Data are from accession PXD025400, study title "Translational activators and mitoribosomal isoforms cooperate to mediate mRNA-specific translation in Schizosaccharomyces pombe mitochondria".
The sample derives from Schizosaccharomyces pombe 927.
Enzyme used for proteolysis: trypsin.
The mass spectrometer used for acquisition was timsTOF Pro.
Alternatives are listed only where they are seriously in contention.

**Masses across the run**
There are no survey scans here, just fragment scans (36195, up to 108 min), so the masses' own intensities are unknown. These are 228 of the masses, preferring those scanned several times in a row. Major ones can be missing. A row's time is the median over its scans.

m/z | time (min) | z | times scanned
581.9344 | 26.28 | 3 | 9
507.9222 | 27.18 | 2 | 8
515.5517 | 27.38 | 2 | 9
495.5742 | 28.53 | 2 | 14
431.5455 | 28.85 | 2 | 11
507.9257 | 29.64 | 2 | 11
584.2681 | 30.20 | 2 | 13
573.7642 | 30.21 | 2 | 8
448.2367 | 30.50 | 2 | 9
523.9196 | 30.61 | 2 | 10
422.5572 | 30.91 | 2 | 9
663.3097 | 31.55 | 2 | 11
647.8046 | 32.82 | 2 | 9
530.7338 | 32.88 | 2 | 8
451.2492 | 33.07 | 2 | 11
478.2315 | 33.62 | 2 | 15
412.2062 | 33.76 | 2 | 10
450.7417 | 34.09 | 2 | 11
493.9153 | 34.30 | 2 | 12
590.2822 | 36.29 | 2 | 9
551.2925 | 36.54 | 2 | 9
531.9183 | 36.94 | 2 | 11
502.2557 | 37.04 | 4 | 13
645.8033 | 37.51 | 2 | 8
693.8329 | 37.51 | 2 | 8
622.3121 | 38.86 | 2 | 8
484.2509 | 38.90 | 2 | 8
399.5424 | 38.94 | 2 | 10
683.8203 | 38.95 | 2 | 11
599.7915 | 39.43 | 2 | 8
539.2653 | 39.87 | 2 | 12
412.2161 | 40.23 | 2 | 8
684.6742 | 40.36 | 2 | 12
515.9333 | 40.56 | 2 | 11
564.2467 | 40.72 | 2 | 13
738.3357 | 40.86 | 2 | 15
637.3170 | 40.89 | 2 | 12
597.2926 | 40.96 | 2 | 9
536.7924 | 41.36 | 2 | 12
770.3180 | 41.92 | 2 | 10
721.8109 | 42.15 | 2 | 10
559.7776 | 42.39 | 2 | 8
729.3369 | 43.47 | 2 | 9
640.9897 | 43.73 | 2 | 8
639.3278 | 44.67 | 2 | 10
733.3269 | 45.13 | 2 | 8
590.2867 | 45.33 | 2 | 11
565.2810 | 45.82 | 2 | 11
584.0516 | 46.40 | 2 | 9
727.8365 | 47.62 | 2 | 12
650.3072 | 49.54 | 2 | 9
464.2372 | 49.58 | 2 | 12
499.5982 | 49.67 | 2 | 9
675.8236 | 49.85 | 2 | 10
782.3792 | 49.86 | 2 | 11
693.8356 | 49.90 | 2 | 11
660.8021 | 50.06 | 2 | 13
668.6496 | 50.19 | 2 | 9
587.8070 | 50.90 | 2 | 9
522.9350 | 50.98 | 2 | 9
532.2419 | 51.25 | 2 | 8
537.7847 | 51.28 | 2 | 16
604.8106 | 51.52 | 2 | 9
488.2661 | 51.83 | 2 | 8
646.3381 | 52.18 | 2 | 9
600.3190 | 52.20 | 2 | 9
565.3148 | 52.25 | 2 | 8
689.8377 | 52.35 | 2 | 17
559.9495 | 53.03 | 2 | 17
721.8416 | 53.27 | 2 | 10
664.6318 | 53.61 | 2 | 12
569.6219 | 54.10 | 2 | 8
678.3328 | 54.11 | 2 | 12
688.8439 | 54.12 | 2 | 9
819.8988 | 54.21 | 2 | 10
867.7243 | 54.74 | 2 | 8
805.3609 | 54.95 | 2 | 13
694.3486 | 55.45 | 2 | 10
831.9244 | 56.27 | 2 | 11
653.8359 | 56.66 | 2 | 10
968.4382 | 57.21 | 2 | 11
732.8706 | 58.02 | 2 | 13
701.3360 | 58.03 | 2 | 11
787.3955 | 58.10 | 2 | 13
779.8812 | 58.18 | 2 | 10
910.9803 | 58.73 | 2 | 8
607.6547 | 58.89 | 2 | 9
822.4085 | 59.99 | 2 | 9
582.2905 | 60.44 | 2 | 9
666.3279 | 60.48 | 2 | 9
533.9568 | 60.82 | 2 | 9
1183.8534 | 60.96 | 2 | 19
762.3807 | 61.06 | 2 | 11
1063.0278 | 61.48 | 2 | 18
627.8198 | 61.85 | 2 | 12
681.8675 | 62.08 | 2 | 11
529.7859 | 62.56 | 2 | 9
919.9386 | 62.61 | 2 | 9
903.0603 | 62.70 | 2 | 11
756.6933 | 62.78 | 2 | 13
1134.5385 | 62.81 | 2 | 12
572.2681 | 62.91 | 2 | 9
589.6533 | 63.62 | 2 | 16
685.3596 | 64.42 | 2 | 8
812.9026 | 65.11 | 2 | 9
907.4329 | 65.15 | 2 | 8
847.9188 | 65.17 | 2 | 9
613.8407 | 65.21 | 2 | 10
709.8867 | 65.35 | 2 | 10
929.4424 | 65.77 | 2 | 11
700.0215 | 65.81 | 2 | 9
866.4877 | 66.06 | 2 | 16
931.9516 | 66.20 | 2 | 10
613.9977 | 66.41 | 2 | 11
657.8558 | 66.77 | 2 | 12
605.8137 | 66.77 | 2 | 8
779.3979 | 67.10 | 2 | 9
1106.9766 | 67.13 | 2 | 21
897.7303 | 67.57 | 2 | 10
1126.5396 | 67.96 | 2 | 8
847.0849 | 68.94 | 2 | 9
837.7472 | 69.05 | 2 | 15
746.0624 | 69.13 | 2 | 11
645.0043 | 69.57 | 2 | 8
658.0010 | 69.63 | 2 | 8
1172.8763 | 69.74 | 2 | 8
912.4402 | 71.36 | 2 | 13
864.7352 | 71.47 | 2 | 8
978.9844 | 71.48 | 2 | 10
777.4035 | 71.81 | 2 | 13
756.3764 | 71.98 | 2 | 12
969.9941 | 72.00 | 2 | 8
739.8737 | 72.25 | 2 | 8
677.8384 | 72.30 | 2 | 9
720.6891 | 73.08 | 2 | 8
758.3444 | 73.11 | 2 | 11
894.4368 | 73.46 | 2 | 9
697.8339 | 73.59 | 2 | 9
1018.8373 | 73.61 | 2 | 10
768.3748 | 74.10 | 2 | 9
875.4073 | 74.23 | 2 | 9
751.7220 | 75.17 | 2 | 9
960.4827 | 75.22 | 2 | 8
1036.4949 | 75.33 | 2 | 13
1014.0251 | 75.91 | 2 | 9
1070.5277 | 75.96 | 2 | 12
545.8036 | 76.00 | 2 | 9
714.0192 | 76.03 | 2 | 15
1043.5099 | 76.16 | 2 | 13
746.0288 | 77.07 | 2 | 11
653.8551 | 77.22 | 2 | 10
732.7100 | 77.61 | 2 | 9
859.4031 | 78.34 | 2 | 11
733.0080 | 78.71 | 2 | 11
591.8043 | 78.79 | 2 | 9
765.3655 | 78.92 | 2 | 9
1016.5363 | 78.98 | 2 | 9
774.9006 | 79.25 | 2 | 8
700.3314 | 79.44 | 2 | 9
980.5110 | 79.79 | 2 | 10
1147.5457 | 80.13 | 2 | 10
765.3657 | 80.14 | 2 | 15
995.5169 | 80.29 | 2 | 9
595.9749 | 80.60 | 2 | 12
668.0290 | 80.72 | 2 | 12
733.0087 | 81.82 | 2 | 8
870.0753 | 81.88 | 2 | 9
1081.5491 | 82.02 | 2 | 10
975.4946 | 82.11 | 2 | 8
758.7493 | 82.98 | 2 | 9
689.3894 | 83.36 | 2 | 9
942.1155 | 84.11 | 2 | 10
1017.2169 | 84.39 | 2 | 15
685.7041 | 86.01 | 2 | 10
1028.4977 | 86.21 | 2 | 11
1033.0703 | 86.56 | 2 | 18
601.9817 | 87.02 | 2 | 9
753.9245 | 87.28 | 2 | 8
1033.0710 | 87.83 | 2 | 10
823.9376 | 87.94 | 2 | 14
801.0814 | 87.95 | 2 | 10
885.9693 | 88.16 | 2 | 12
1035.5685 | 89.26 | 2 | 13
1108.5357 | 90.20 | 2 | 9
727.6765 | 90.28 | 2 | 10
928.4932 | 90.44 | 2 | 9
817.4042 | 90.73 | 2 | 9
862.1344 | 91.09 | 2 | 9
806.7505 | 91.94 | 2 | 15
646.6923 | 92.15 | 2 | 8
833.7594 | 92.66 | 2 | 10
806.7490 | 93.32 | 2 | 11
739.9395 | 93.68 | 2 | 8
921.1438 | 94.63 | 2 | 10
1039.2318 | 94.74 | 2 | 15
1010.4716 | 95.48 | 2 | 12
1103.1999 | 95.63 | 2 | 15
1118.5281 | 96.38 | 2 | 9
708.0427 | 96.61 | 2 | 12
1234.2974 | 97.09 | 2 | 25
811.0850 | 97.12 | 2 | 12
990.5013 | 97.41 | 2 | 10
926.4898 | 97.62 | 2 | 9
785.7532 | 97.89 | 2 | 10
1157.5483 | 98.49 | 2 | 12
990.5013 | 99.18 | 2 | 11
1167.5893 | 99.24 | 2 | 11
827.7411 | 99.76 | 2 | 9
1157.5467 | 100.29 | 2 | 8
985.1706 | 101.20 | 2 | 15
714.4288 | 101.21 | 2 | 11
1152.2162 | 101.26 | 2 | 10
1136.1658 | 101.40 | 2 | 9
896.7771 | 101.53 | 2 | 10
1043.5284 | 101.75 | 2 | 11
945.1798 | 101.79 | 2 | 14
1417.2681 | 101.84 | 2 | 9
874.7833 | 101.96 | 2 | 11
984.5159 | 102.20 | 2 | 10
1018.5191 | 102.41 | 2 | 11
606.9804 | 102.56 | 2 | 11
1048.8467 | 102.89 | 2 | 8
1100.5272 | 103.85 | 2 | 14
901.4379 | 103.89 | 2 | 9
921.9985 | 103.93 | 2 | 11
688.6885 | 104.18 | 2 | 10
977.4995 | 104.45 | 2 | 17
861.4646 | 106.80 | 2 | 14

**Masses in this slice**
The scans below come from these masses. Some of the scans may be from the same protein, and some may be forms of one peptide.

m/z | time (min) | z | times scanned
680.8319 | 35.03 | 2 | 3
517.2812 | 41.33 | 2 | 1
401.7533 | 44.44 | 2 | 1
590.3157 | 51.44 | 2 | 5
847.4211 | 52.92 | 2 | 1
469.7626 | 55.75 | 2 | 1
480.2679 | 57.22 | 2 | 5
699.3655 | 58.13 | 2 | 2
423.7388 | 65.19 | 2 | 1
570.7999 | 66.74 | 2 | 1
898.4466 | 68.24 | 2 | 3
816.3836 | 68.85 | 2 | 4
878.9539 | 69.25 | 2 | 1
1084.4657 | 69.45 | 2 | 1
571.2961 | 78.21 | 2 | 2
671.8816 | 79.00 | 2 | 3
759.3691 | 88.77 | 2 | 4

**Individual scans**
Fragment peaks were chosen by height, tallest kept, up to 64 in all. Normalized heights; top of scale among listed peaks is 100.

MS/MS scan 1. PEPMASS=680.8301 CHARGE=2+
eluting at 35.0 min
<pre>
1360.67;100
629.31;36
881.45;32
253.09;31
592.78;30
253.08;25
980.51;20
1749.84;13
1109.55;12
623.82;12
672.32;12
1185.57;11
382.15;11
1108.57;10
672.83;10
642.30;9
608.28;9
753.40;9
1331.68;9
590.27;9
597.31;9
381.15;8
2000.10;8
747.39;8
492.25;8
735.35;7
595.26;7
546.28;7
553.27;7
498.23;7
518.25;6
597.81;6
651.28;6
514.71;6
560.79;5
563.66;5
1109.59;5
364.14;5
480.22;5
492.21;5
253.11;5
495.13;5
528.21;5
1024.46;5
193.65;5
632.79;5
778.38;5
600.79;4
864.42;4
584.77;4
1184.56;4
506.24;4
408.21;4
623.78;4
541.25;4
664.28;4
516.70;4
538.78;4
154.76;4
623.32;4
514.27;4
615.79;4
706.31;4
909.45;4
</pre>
Assigned peaks:
m/z 553.27: y4
m/z 753.40: y6
m/z 881.45: y7
m/z 980.51: y8
m/z 1108.57: y9
m/z 623.32: y10 2+
m/z 253.09: b2
m/z 381.15: b3
m/z 480.22: b4
m/z 608.28: b5
m/z 864.42: y7-NH3
m/z 546.28: y9-NH3 2+
m/z 590.27: b5-H2O
m/z 541.25: b9-H2O 2+
m/z 584.77: b10-H2O 2+
m/z 672.32: parent-NH3 2+
m/z 1360.67: parent
Sequence: DHQVQSLQYSR, high, 99%
Source protein: Uncharacterized acyltransferase C1718.04 (SPBC1718.04, Q9P7P0)

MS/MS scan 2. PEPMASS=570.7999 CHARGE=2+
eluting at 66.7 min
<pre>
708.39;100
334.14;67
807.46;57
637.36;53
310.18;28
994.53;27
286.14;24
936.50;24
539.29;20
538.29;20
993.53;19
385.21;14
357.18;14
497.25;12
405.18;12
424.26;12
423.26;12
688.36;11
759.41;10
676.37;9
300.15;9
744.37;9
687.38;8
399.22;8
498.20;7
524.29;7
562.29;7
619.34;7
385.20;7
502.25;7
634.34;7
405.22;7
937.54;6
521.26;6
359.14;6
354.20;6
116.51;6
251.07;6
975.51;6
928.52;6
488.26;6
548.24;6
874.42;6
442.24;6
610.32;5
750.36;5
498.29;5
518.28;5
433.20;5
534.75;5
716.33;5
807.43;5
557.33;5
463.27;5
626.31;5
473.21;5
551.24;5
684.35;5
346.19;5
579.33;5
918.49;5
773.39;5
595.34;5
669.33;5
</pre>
Assigned peaks:
m/z 310.18: y2
m/z 423.26: y3
m/z 538.29: y4
m/z 637.36: y5
m/z 708.39: y6
m/z 807.46: y7
m/z 936.50: y8
m/z 993.53: y9
m/z 334.14: b3
m/z 521.26: y4-NH3
m/z 619.34: y5-H2O
m/z 346.19: y6-NH3 2+
m/z 918.49: y8-H2O
m/z 975.51: y9-H2O
m/z 488.26: y9-H2O 2+
m/z 562.29: parent-NH3 2+
m/z 286.14: GEV internal
m/z 300.15: EVA internal
m/z 357.18: GEVA internal
m/z 399.22: EVAV internal
Sequence: FGEVAVDIYK, high, 99%
Source protein: Uncharacterized acyltransferase C1718.04 (SPBC1718.04, Q9P7P0)

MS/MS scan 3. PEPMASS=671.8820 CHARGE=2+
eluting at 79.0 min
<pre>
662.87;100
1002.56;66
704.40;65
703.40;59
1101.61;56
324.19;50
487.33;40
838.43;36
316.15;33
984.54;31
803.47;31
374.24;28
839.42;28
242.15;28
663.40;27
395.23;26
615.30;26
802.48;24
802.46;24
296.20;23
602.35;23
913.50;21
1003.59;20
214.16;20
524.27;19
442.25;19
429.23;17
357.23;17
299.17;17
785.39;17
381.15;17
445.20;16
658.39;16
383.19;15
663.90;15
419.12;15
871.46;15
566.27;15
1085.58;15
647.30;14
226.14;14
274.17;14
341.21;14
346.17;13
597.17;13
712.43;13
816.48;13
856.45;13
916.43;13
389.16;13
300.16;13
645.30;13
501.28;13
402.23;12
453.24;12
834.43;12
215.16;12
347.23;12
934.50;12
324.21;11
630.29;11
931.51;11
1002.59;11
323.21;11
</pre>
Assigned peaks:
m/z 374.24: y3
m/z 487.33: y4
m/z 602.35: y5
m/z 703.40: y6
m/z 802.46: y7
m/z 931.51: y8
m/z 1002.56: y9
m/z 1101.61: y10
m/z 242.15: b2
m/z 341.21: b3
m/z 856.45: b8
m/z 913.50: y8-H2O
m/z 984.54: y9-H2O
m/z 323.21: b3-H2O
m/z 324.19: b3-NH3
m/z 395.23: b4-NH3
m/z 524.27: b5-NH3
m/z 838.43: b8-H2O
m/z 839.42: b8-NH3
m/z 214.16: a2
m/z 662.87: parent-H2O 2+
m/z 300.16: VAE internal
m/z 316.15: VTD internal
Sequence: QLVAEVTDLINK, high, 99%
Source protein: Uncharacterized acyltransferase C1718.04 (SPBC1718.04, Q9P7P0)

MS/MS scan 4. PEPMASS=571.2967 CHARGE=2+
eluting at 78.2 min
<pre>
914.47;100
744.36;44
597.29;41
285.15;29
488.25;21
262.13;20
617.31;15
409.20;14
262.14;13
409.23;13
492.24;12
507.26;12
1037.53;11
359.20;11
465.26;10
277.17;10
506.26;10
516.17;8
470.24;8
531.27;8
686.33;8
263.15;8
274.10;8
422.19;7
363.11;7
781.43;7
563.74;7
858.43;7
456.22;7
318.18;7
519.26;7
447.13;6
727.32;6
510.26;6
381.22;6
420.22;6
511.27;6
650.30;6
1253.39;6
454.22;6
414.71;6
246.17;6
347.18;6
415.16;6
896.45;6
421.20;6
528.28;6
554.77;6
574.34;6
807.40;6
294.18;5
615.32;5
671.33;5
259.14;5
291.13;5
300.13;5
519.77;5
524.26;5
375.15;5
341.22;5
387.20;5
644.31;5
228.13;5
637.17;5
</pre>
Assigned peaks:
m/z 262.14: y2
m/z 409.20: y3
m/z 510.26: y4
m/z 597.29: y5
m/z 744.36: y6
m/z 914.47: y8
m/z 228.13: b2
m/z 285.15: b3
m/z 492.24: y4-H2O
m/z 727.32: y6-NH3
m/z 420.22: y7-H2O 2+
m/z 896.45: y8-H2O
m/z 381.22: b4-NH3
m/z 528.28: b5-NH3
m/z 615.32: b6-NH3
m/z 318.18: GLF internal
Sequence: NLGLFSTFKD, high, 99%
Source protein: Mitophagy receptor atg43 (atg43, O13709)

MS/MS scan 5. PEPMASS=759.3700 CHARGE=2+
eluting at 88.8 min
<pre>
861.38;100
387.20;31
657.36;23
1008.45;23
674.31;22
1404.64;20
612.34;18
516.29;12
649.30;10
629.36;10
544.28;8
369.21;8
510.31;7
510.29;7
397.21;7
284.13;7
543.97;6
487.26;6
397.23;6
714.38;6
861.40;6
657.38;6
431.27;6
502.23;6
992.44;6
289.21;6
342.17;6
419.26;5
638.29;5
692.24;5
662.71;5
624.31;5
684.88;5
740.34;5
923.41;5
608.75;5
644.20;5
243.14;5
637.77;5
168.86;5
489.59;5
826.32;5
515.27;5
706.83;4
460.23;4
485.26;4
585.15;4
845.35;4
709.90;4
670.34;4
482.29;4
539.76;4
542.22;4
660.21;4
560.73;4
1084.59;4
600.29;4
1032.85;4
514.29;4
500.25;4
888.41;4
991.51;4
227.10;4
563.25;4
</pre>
Assigned peaks:
m/z 387.20: y3
m/z 502.23: y4
m/z 649.30: y5
m/z 861.38: y7
m/z 1008.45: y8
m/z 674.31: y11 2+
m/z 1404.64: y12
m/z 397.21: b4
m/z 510.29: b5
m/z 657.36: b6
m/z 369.21: a4
m/z 482.29: a5
m/z 629.36: a6
m/z 227.10: PE internal
m/z 487.26: PELF internal
Sequence: LGPELFPDFDPDR, high, 99%
Source protein: Uncharacterized acyltransferase C1718.04 (SPBC1718.04, Q9P7P0)

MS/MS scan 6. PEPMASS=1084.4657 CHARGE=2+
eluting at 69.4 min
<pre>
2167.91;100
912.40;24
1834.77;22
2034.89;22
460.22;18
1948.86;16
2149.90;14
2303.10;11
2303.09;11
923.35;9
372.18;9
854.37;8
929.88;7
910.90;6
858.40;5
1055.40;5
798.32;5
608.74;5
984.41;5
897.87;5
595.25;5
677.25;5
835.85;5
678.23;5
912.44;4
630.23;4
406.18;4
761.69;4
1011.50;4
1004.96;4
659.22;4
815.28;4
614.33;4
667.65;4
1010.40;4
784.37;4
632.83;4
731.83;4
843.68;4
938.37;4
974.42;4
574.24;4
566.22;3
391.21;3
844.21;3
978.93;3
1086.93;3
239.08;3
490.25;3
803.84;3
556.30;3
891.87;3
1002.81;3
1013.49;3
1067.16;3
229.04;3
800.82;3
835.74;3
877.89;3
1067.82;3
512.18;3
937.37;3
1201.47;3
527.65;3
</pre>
Assigned peaks:
m/z 923.35: y8
m/z 1010.40: y9
m/z 460.22: b4
m/z 912.40: b8
m/z 1834.77: b16
m/z 974.42: b17 2+
m/z 2034.89: b18
m/z 574.24: y5-H2O
m/z 2167.91: parent
m/z 372.18: EEL internal
Sequence: SRDTPPEEVFSESDEELSD, fairly high, 90%
Source protein: Uncharacterized acyltransferase C1718.04 (SPBC1718.04, Q9P7P0)

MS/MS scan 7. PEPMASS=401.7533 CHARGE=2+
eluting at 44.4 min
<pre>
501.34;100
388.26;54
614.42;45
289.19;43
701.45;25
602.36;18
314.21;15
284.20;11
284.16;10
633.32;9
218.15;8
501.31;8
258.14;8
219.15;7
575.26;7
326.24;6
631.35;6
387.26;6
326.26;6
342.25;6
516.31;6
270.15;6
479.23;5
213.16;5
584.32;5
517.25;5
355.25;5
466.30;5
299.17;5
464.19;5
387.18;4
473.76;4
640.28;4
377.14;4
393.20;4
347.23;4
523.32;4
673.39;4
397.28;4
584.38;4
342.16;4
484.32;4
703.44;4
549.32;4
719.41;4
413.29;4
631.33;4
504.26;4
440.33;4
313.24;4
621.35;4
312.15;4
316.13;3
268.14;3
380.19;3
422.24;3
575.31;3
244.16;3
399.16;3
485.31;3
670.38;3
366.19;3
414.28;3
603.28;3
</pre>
Assigned peaks:
m/z 218.15: y2
m/z 289.19: y3
m/z 388.26: y4
m/z 501.34: y5
m/z 614.42: y6
m/z 701.45: y7
m/z 284.16: b3-H2O
m/z 284.20: LVA internal
m/z 314.21: SIL internal
m/z 326.24: ILV internal
Sequence: TSILVAAK, high, 99%
Source protein: Uncharacterized acyltransferase C1718.04 (SPBC1718.04, Q9P7P0)

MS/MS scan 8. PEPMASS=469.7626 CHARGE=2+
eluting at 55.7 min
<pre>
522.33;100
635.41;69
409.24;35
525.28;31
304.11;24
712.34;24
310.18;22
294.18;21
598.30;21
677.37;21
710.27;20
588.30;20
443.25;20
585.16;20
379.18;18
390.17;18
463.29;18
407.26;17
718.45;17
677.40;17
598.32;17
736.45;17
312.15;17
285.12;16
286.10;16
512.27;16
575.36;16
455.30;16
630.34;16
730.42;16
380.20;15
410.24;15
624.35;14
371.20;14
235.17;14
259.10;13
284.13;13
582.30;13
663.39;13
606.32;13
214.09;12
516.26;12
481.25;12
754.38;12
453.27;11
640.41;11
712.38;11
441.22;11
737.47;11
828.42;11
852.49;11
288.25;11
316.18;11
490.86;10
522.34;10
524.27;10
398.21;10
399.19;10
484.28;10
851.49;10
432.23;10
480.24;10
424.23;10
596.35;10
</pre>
Assigned peaks:
m/z 409.24: y3
m/z 522.33: y4
m/z 635.41: y5
m/z 736.45: y6
m/z 851.49: y7
m/z 304.11: b3
m/z 718.45: y6-H2O
m/z 286.10: b3-H2O
m/z 399.19: b4-H2O
m/z 512.27: b5-H2O
m/z 443.25: DTLL internal
m/z 852.49: y7 iso1
Sequence: SDTLLYVK, high, 99%
Source protein: Uncharacterized acyltransferase C1718.04 (SPBC1718.04, Q9P7P0)

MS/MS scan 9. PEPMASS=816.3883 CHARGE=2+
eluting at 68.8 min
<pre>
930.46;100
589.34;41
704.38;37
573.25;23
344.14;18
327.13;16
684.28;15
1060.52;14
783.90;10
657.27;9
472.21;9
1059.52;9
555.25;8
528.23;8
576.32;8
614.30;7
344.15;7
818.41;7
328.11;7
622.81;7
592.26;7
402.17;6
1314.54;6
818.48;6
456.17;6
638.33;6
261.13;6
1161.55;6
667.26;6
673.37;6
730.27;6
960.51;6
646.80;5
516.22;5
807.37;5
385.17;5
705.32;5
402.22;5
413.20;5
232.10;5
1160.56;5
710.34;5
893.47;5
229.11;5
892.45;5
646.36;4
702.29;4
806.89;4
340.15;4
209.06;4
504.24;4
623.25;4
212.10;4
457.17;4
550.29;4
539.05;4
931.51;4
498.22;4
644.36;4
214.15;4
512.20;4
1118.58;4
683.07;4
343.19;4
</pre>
Assigned peaks:
m/z 589.34: y5
m/z 704.38: y6
m/z 930.46: y8
m/z 1059.52: y9
m/z 1160.56: y10
m/z 229.11: b2
m/z 344.15: b3
m/z 472.21: b4
m/z 573.25: b5
m/z 702.29: b6
m/z 555.25: b5-H2O
m/z 684.28: b6-H2O
m/z 807.37: parent-H2O 2+
m/z 1161.55: y10 iso1
Sequence: DIDQTEPEDGPLFR, fairly high, 90%
Source protein: Protein csx2 (csx2, Q9UUE2)

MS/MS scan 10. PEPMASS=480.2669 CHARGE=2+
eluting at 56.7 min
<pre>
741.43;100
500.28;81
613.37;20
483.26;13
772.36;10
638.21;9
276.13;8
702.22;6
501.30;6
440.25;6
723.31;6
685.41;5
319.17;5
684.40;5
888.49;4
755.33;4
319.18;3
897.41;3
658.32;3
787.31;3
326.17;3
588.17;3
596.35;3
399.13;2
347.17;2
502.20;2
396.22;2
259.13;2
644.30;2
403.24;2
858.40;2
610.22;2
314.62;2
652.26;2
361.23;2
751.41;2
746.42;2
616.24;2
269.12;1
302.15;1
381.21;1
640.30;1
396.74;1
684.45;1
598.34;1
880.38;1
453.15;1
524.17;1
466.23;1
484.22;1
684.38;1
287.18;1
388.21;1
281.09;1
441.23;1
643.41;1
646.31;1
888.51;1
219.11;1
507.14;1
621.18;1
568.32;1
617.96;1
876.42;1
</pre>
Assigned peaks:
m/z 403.24: y3
m/z 500.28: y4
m/z 613.37: y5
m/z 684.40: y6
m/z 741.43: y7
m/z 888.49: y8
m/z 219.11: b2
m/z 276.13: b3
m/z 347.17: b4
m/z 483.26: y4-NH3
m/z 326.17: PVE internal
Sequence: AFGAIPVER, high, 99%
Source protein: Uncharacterized acyltransferase C1718.04 (SPBC1718.04, Q9P7P0)

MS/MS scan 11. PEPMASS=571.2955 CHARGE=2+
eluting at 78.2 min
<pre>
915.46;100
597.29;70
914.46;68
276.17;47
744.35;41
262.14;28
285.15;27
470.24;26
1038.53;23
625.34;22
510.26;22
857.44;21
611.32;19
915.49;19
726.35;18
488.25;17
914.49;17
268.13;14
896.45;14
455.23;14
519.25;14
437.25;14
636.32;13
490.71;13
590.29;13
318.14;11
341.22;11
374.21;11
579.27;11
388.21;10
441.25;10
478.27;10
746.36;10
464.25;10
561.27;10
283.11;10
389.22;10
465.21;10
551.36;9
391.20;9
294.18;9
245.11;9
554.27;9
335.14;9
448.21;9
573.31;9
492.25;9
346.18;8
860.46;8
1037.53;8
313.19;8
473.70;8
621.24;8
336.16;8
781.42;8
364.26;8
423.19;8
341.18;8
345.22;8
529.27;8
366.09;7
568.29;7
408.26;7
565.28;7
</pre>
Same precursor as scan 4 and at about the same time. Shared peaks include scan 4's b3, y2, y4, y5, y6 and y8.
Assigned peaks:
m/z 262.14: y2
m/z 510.26: y4
m/z 597.29: y5
m/z 744.35: y6
m/z 857.44: y7
m/z 914.46: y8
m/z 285.15: b3
m/z 245.11: y2-NH3
m/z 391.20: y3-H2O
m/z 492.25: y4-H2O
m/z 579.27: y5-H2O
m/z 726.35: y6-H2O
m/z 896.45: y8-H2O
m/z 268.13: b3-NH3
m/z 464.25: STFK internal
Sequence: NLGLFSTFKD, high, 99%
Source protein: Mitophagy receptor atg43 (atg43, O13709)

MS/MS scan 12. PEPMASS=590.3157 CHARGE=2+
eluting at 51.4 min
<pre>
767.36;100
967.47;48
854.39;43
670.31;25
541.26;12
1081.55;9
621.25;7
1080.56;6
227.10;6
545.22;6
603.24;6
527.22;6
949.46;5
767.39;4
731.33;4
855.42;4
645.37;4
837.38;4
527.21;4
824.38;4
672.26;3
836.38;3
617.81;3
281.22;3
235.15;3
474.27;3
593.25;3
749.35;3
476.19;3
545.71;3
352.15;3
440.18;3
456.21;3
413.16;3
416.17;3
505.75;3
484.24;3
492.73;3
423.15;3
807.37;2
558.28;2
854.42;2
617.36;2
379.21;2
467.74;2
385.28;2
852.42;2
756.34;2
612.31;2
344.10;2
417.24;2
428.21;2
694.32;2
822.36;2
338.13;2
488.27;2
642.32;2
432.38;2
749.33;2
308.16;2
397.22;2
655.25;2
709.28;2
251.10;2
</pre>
Assigned peaks:
m/z 397.22: y3
m/z 484.24: y4
m/z 541.26: y5
m/z 670.31: y6
m/z 767.36: y7
m/z 854.39: y8
m/z 967.47: y9
m/z 1080.56: y10
m/z 749.35: y7-H2O
m/z 836.38: y8-H2O
m/z 949.46: y9-H2O
m/z 227.10: PE internal
m/z 251.10: SY internal
m/z 621.25: PEGSSY internal
m/z 837.38: y8-H2O iso1
Sequence: VLLSPEGSSYK, high, 99%
Source protein: Uncharacterized acyltransferase C1718.04 (SPBC1718.04, Q9P7P0)

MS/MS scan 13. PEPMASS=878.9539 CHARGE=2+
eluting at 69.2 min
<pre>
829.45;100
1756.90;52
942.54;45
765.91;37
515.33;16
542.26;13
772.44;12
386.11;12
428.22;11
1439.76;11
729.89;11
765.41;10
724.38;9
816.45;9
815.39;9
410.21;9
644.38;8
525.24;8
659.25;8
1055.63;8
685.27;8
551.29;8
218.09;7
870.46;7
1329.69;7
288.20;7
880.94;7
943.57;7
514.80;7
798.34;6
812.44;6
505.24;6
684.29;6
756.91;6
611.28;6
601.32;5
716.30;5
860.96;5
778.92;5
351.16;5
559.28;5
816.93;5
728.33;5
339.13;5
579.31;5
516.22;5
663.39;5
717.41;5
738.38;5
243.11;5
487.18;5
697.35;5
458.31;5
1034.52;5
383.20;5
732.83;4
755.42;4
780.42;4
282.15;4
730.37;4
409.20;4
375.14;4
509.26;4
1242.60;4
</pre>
Assigned peaks:
m/z 288.20: y2
m/z 458.31: y4
m/z 515.33: y5
m/z 644.38: y6
m/z 772.44: y7
m/z 829.45: y8
m/z 942.54: y9
m/z 1055.63: y10
m/z 1329.69: y12
m/z 778.92: y14 2+
m/z 428.22: b4
m/z 542.26: b5
m/z 815.39: b7
m/z 755.42: y7-NH3
m/z 812.44: y8-NH3
m/z 1439.76: y13-H2O
m/z 282.15: b3-H2O
m/z 410.21: b4-H2O
m/z 684.29: b6-H2O
m/z 685.27: b6-NH3
m/z 798.34: b7-NH3
m/z 1756.90: parent
m/z 243.11: QN internal
m/z 516.22: QNC(cam)L internal
Sequence: EAVQNC(cam)LLGQEGAVIR, high, 99%
Source protein: Small ribosomal subunit protein uS11m (mrps18, O13882)

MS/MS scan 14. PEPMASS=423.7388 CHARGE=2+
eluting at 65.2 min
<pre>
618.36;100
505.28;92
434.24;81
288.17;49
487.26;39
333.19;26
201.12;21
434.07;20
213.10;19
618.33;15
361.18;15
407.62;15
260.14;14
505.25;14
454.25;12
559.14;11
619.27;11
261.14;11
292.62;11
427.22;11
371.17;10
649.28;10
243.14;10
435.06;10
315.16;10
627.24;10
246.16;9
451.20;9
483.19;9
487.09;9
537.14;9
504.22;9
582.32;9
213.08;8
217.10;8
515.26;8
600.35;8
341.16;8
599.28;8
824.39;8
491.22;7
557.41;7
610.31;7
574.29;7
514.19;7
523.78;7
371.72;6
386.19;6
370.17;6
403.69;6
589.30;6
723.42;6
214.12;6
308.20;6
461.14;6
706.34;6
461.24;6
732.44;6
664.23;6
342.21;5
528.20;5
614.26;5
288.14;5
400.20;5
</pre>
Assigned peaks:
m/z 333.19: y2
m/z 434.24: y3
m/z 505.28: y4
m/z 618.36: y5
m/z 342.21: b3
m/z 487.26: y4-H2O
m/z 600.35: y5-H2O
m/z 201.12: a2
Sequence: DILATWK, fairly high, 95%
Source protein: Uncharacterized acyltransferase C1718.04 (SPBC1718.04, Q9P7P0)

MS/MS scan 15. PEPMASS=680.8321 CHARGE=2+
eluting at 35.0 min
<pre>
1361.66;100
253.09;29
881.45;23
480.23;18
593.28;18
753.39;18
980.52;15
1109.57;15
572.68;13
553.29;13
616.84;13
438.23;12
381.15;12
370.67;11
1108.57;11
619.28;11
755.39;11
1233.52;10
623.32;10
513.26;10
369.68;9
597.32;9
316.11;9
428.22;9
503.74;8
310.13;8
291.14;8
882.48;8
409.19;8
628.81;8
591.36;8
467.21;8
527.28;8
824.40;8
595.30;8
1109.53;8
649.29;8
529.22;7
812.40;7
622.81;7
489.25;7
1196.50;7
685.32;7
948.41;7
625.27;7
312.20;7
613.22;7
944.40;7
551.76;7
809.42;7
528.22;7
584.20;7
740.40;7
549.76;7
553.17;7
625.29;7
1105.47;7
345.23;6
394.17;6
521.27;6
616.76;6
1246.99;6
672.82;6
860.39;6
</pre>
The same precursor as scan 1 and at about the same time. The peaks in common include scan 1's b2, b3, b4, y6, y7, y8, y9 and y10 2+.
Assigned peaks:
m/z 753.39: y6
m/z 881.45: y7
m/z 980.52: y8
m/z 1108.57: y9
m/z 623.32: y10 2+
m/z 253.09: b2
m/z 381.15: b3
m/z 480.23: b4
m/z 1109.57: y9 iso1
Sequence: DHQVQSLQYSR, high, 99%
Source protein: Uncharacterized acyltransferase C1718.04 (SPBC1718.04, Q9P7P0)

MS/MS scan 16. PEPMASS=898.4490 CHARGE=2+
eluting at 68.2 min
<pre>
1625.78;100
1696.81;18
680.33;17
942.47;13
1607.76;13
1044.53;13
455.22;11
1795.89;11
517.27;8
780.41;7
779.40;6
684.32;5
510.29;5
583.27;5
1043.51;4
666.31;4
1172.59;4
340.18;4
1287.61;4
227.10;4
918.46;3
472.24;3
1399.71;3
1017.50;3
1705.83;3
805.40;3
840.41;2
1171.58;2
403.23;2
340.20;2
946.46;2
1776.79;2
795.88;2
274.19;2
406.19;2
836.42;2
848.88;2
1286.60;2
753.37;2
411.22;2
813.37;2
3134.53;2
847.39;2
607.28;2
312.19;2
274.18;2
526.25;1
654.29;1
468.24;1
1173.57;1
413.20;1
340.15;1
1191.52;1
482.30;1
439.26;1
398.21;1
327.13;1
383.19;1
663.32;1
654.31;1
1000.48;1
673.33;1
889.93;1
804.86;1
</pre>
Assigned peaks:
m/z 274.19: y2
m/z 403.23: y3
m/z 517.27: y4
m/z 680.33: y5
m/z 779.40: y6
m/z 942.47: y7
m/z 1043.51: y8
m/z 1171.58: y9
m/z 1286.60: y10
m/z 1399.71: y11
m/z 1625.78: y13
m/z 1696.81: y14
m/z 510.29: b5
m/z 753.37: b7
m/z 1017.50: b9
m/z 1607.76: y13-H2O
m/z 840.41: y14-NH3 2+
m/z 836.42: b8-H2O
m/z 1000.48: b9-NH3
m/z 482.30: a5
m/z 889.93: parent-NH3 2+
m/z 1795.89: parent
m/z 227.10: PE internal
m/z 340.18: PEI internal
m/z 411.22: APEI internal
m/z 455.22: PEID internal
m/z 583.27: PEIDQ internal
m/z 684.32: PEIDQT internal
Sequence: VAPEIDQTYVYNEVR, high, 99%
Source protein: Uncharacterized acyltransferase C1718.04 (SPBC1718.04, Q9P7P0)

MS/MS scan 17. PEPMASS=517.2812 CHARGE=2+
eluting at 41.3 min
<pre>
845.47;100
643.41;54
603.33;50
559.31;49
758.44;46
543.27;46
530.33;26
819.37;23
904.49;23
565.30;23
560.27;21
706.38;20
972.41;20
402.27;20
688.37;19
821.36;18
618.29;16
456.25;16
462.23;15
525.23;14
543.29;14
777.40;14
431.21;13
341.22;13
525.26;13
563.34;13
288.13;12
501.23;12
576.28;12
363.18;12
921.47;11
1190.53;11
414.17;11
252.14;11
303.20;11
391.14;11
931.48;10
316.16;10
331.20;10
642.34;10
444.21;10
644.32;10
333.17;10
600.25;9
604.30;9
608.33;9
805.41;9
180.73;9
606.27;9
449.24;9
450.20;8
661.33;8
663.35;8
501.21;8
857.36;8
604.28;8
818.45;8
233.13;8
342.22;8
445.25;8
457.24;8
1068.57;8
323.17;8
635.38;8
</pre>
Assigned peaks:
m/z 303.20: y3
m/z 402.27: y4
m/z 530.33: y5
m/z 643.41: y6
m/z 758.44: y7
m/z 845.47: y8
m/z 391.14: b4
m/z 341.22: LQV internal
m/z 444.21: SDLQ internal
Sequence: STSDLQVVGK, high, 99%
Source protein: Protein csx2 (csx2, Q9UUE2)

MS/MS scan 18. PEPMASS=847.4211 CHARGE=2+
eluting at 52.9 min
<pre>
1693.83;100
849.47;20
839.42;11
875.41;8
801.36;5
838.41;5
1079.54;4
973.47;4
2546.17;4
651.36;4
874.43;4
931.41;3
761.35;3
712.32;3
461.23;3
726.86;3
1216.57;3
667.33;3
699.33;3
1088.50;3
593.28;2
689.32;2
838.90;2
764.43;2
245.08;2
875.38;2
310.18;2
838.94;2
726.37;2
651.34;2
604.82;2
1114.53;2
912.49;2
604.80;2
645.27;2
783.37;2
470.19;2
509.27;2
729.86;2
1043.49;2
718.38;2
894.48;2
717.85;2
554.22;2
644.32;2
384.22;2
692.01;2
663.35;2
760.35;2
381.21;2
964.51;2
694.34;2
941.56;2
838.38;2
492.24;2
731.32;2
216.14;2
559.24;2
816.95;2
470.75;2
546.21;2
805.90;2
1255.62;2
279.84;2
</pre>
Assigned peaks:
m/z 310.18: y2
m/z 381.21: y3
m/z 509.27: y4
m/z 651.34: y6
m/z 764.43: y7
m/z 964.51: y9
m/z 1079.54: y10
m/z 726.37: y13 2+
m/z 801.36: b7
m/z 1043.49: b9
m/z 1114.53: b10
m/z 593.28: b11 2+
m/z 492.24: y4-NH3
m/z 717.85: y13-NH3 2+
m/z 712.32: b6-H2O
m/z 783.37: b7-H2O
m/z 838.41: parent-H2O 2+
m/z 838.90: parent-NH3 2+
m/z 1693.83: parent
Sequence: ELEDKDAEIAAQAYK, high, 99%
Source protein: Protein csx2 (csx2, Q9UUE2)

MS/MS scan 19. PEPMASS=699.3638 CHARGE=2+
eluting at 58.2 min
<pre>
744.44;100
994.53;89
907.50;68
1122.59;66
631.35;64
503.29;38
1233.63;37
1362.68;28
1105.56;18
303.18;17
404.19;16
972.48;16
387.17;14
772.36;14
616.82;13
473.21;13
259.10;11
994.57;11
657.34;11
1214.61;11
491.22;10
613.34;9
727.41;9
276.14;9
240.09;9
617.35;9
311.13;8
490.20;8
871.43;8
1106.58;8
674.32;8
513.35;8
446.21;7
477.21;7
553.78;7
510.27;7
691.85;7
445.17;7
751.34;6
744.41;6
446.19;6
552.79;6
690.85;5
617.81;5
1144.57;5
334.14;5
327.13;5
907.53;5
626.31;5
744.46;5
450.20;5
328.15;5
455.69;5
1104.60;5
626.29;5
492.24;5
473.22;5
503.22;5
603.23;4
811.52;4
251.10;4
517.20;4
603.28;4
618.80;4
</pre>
Assigned peaks:
m/z 303.18: y2
m/z 503.29: y4
m/z 631.35: y5
m/z 744.44: y6
m/z 907.50: y7
m/z 994.53: y8
m/z 1122.59: y9
m/z 276.14: b2
m/z 404.19: b3
m/z 491.22: b4
m/z 613.34: y5-H2O
m/z 727.41: y6-NH3
m/z 1105.56: y9-NH3
m/z 552.79: y9-H2O 2+
m/z 1233.63: y10-NH3
m/z 616.82: y10-H2O 2+
m/z 259.10: b2-NH3
m/z 387.17: b3-NH3
m/z 473.21: b4-H2O
m/z 690.85: parent-NH3 2+
m/z 251.10: SY internal
m/z 492.24: QSYL internal
Sequence: FQQSYLQSIQR, high, 99%
Source protein: Mitophagy receptor atg43 (atg43, O13709)

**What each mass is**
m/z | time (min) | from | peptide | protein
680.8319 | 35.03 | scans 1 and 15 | DHQVQSLQYSR | SPBC1718.04
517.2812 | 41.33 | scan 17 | STSDLQVVGK | csx2
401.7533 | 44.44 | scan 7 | TSILVAAK | SPBC1718.04
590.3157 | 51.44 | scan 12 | VLLSPEGSSYK | SPBC1718.04
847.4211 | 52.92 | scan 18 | ELEDKDAEIAAQAYK | csx2
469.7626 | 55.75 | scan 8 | SDTLLYVK | SPBC1718.04
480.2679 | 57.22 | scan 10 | AFGAIPVER | SPBC1718.04
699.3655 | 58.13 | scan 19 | FQQSYLQSIQR | atg43
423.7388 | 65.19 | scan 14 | DILATWK | SPBC1718.04
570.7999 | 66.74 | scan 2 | FGEVAVDIYK | SPBC1718.04
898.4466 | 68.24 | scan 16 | VAPEIDQTYVYNEVR | SPBC1718.04
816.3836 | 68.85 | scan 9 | DIDQTEPEDGPLFR | csx2
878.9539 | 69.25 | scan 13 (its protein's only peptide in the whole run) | EAVQNC(cam)LLGQEGAVIR | mrps18 (rests on one peptide)
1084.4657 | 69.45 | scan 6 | SRDTPPEEVFSESDEELSD | SPBC1718.04
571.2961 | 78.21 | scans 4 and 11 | NLGLFSTFKD | atg43
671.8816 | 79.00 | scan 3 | QLVAEVTDLINK | SPBC1718.04
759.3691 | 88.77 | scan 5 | LGPELFPDFDPDR | SPBC1718.04

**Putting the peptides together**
- Scans 1, 2, 3, 5, 6, 7, 8, 10, 12, 14, 15 and 16: 11 peptides of Uncharacterized acyltransferase C1718.04 (SPBC1718.04, Q9P7P0). These scans cover residues 68-75, 88-96, 151-158, 169-194, 373-383, 441-447, 504-513, 539-563 and 657-675 of its 675 residues.
- Scans 4, 11 and 19: 2 peptides of Mitophagy receptor atg43 (atg43, O13709). These scans cover residues 172-182 and 235-244 of its 244 residues.
- Scans 9, 17 and 18: 3 peptides of Protein csx2 (csx2, Q9UUE2). These scans cover residues 243-256, 489-503 and 523-532 of its 870 residues.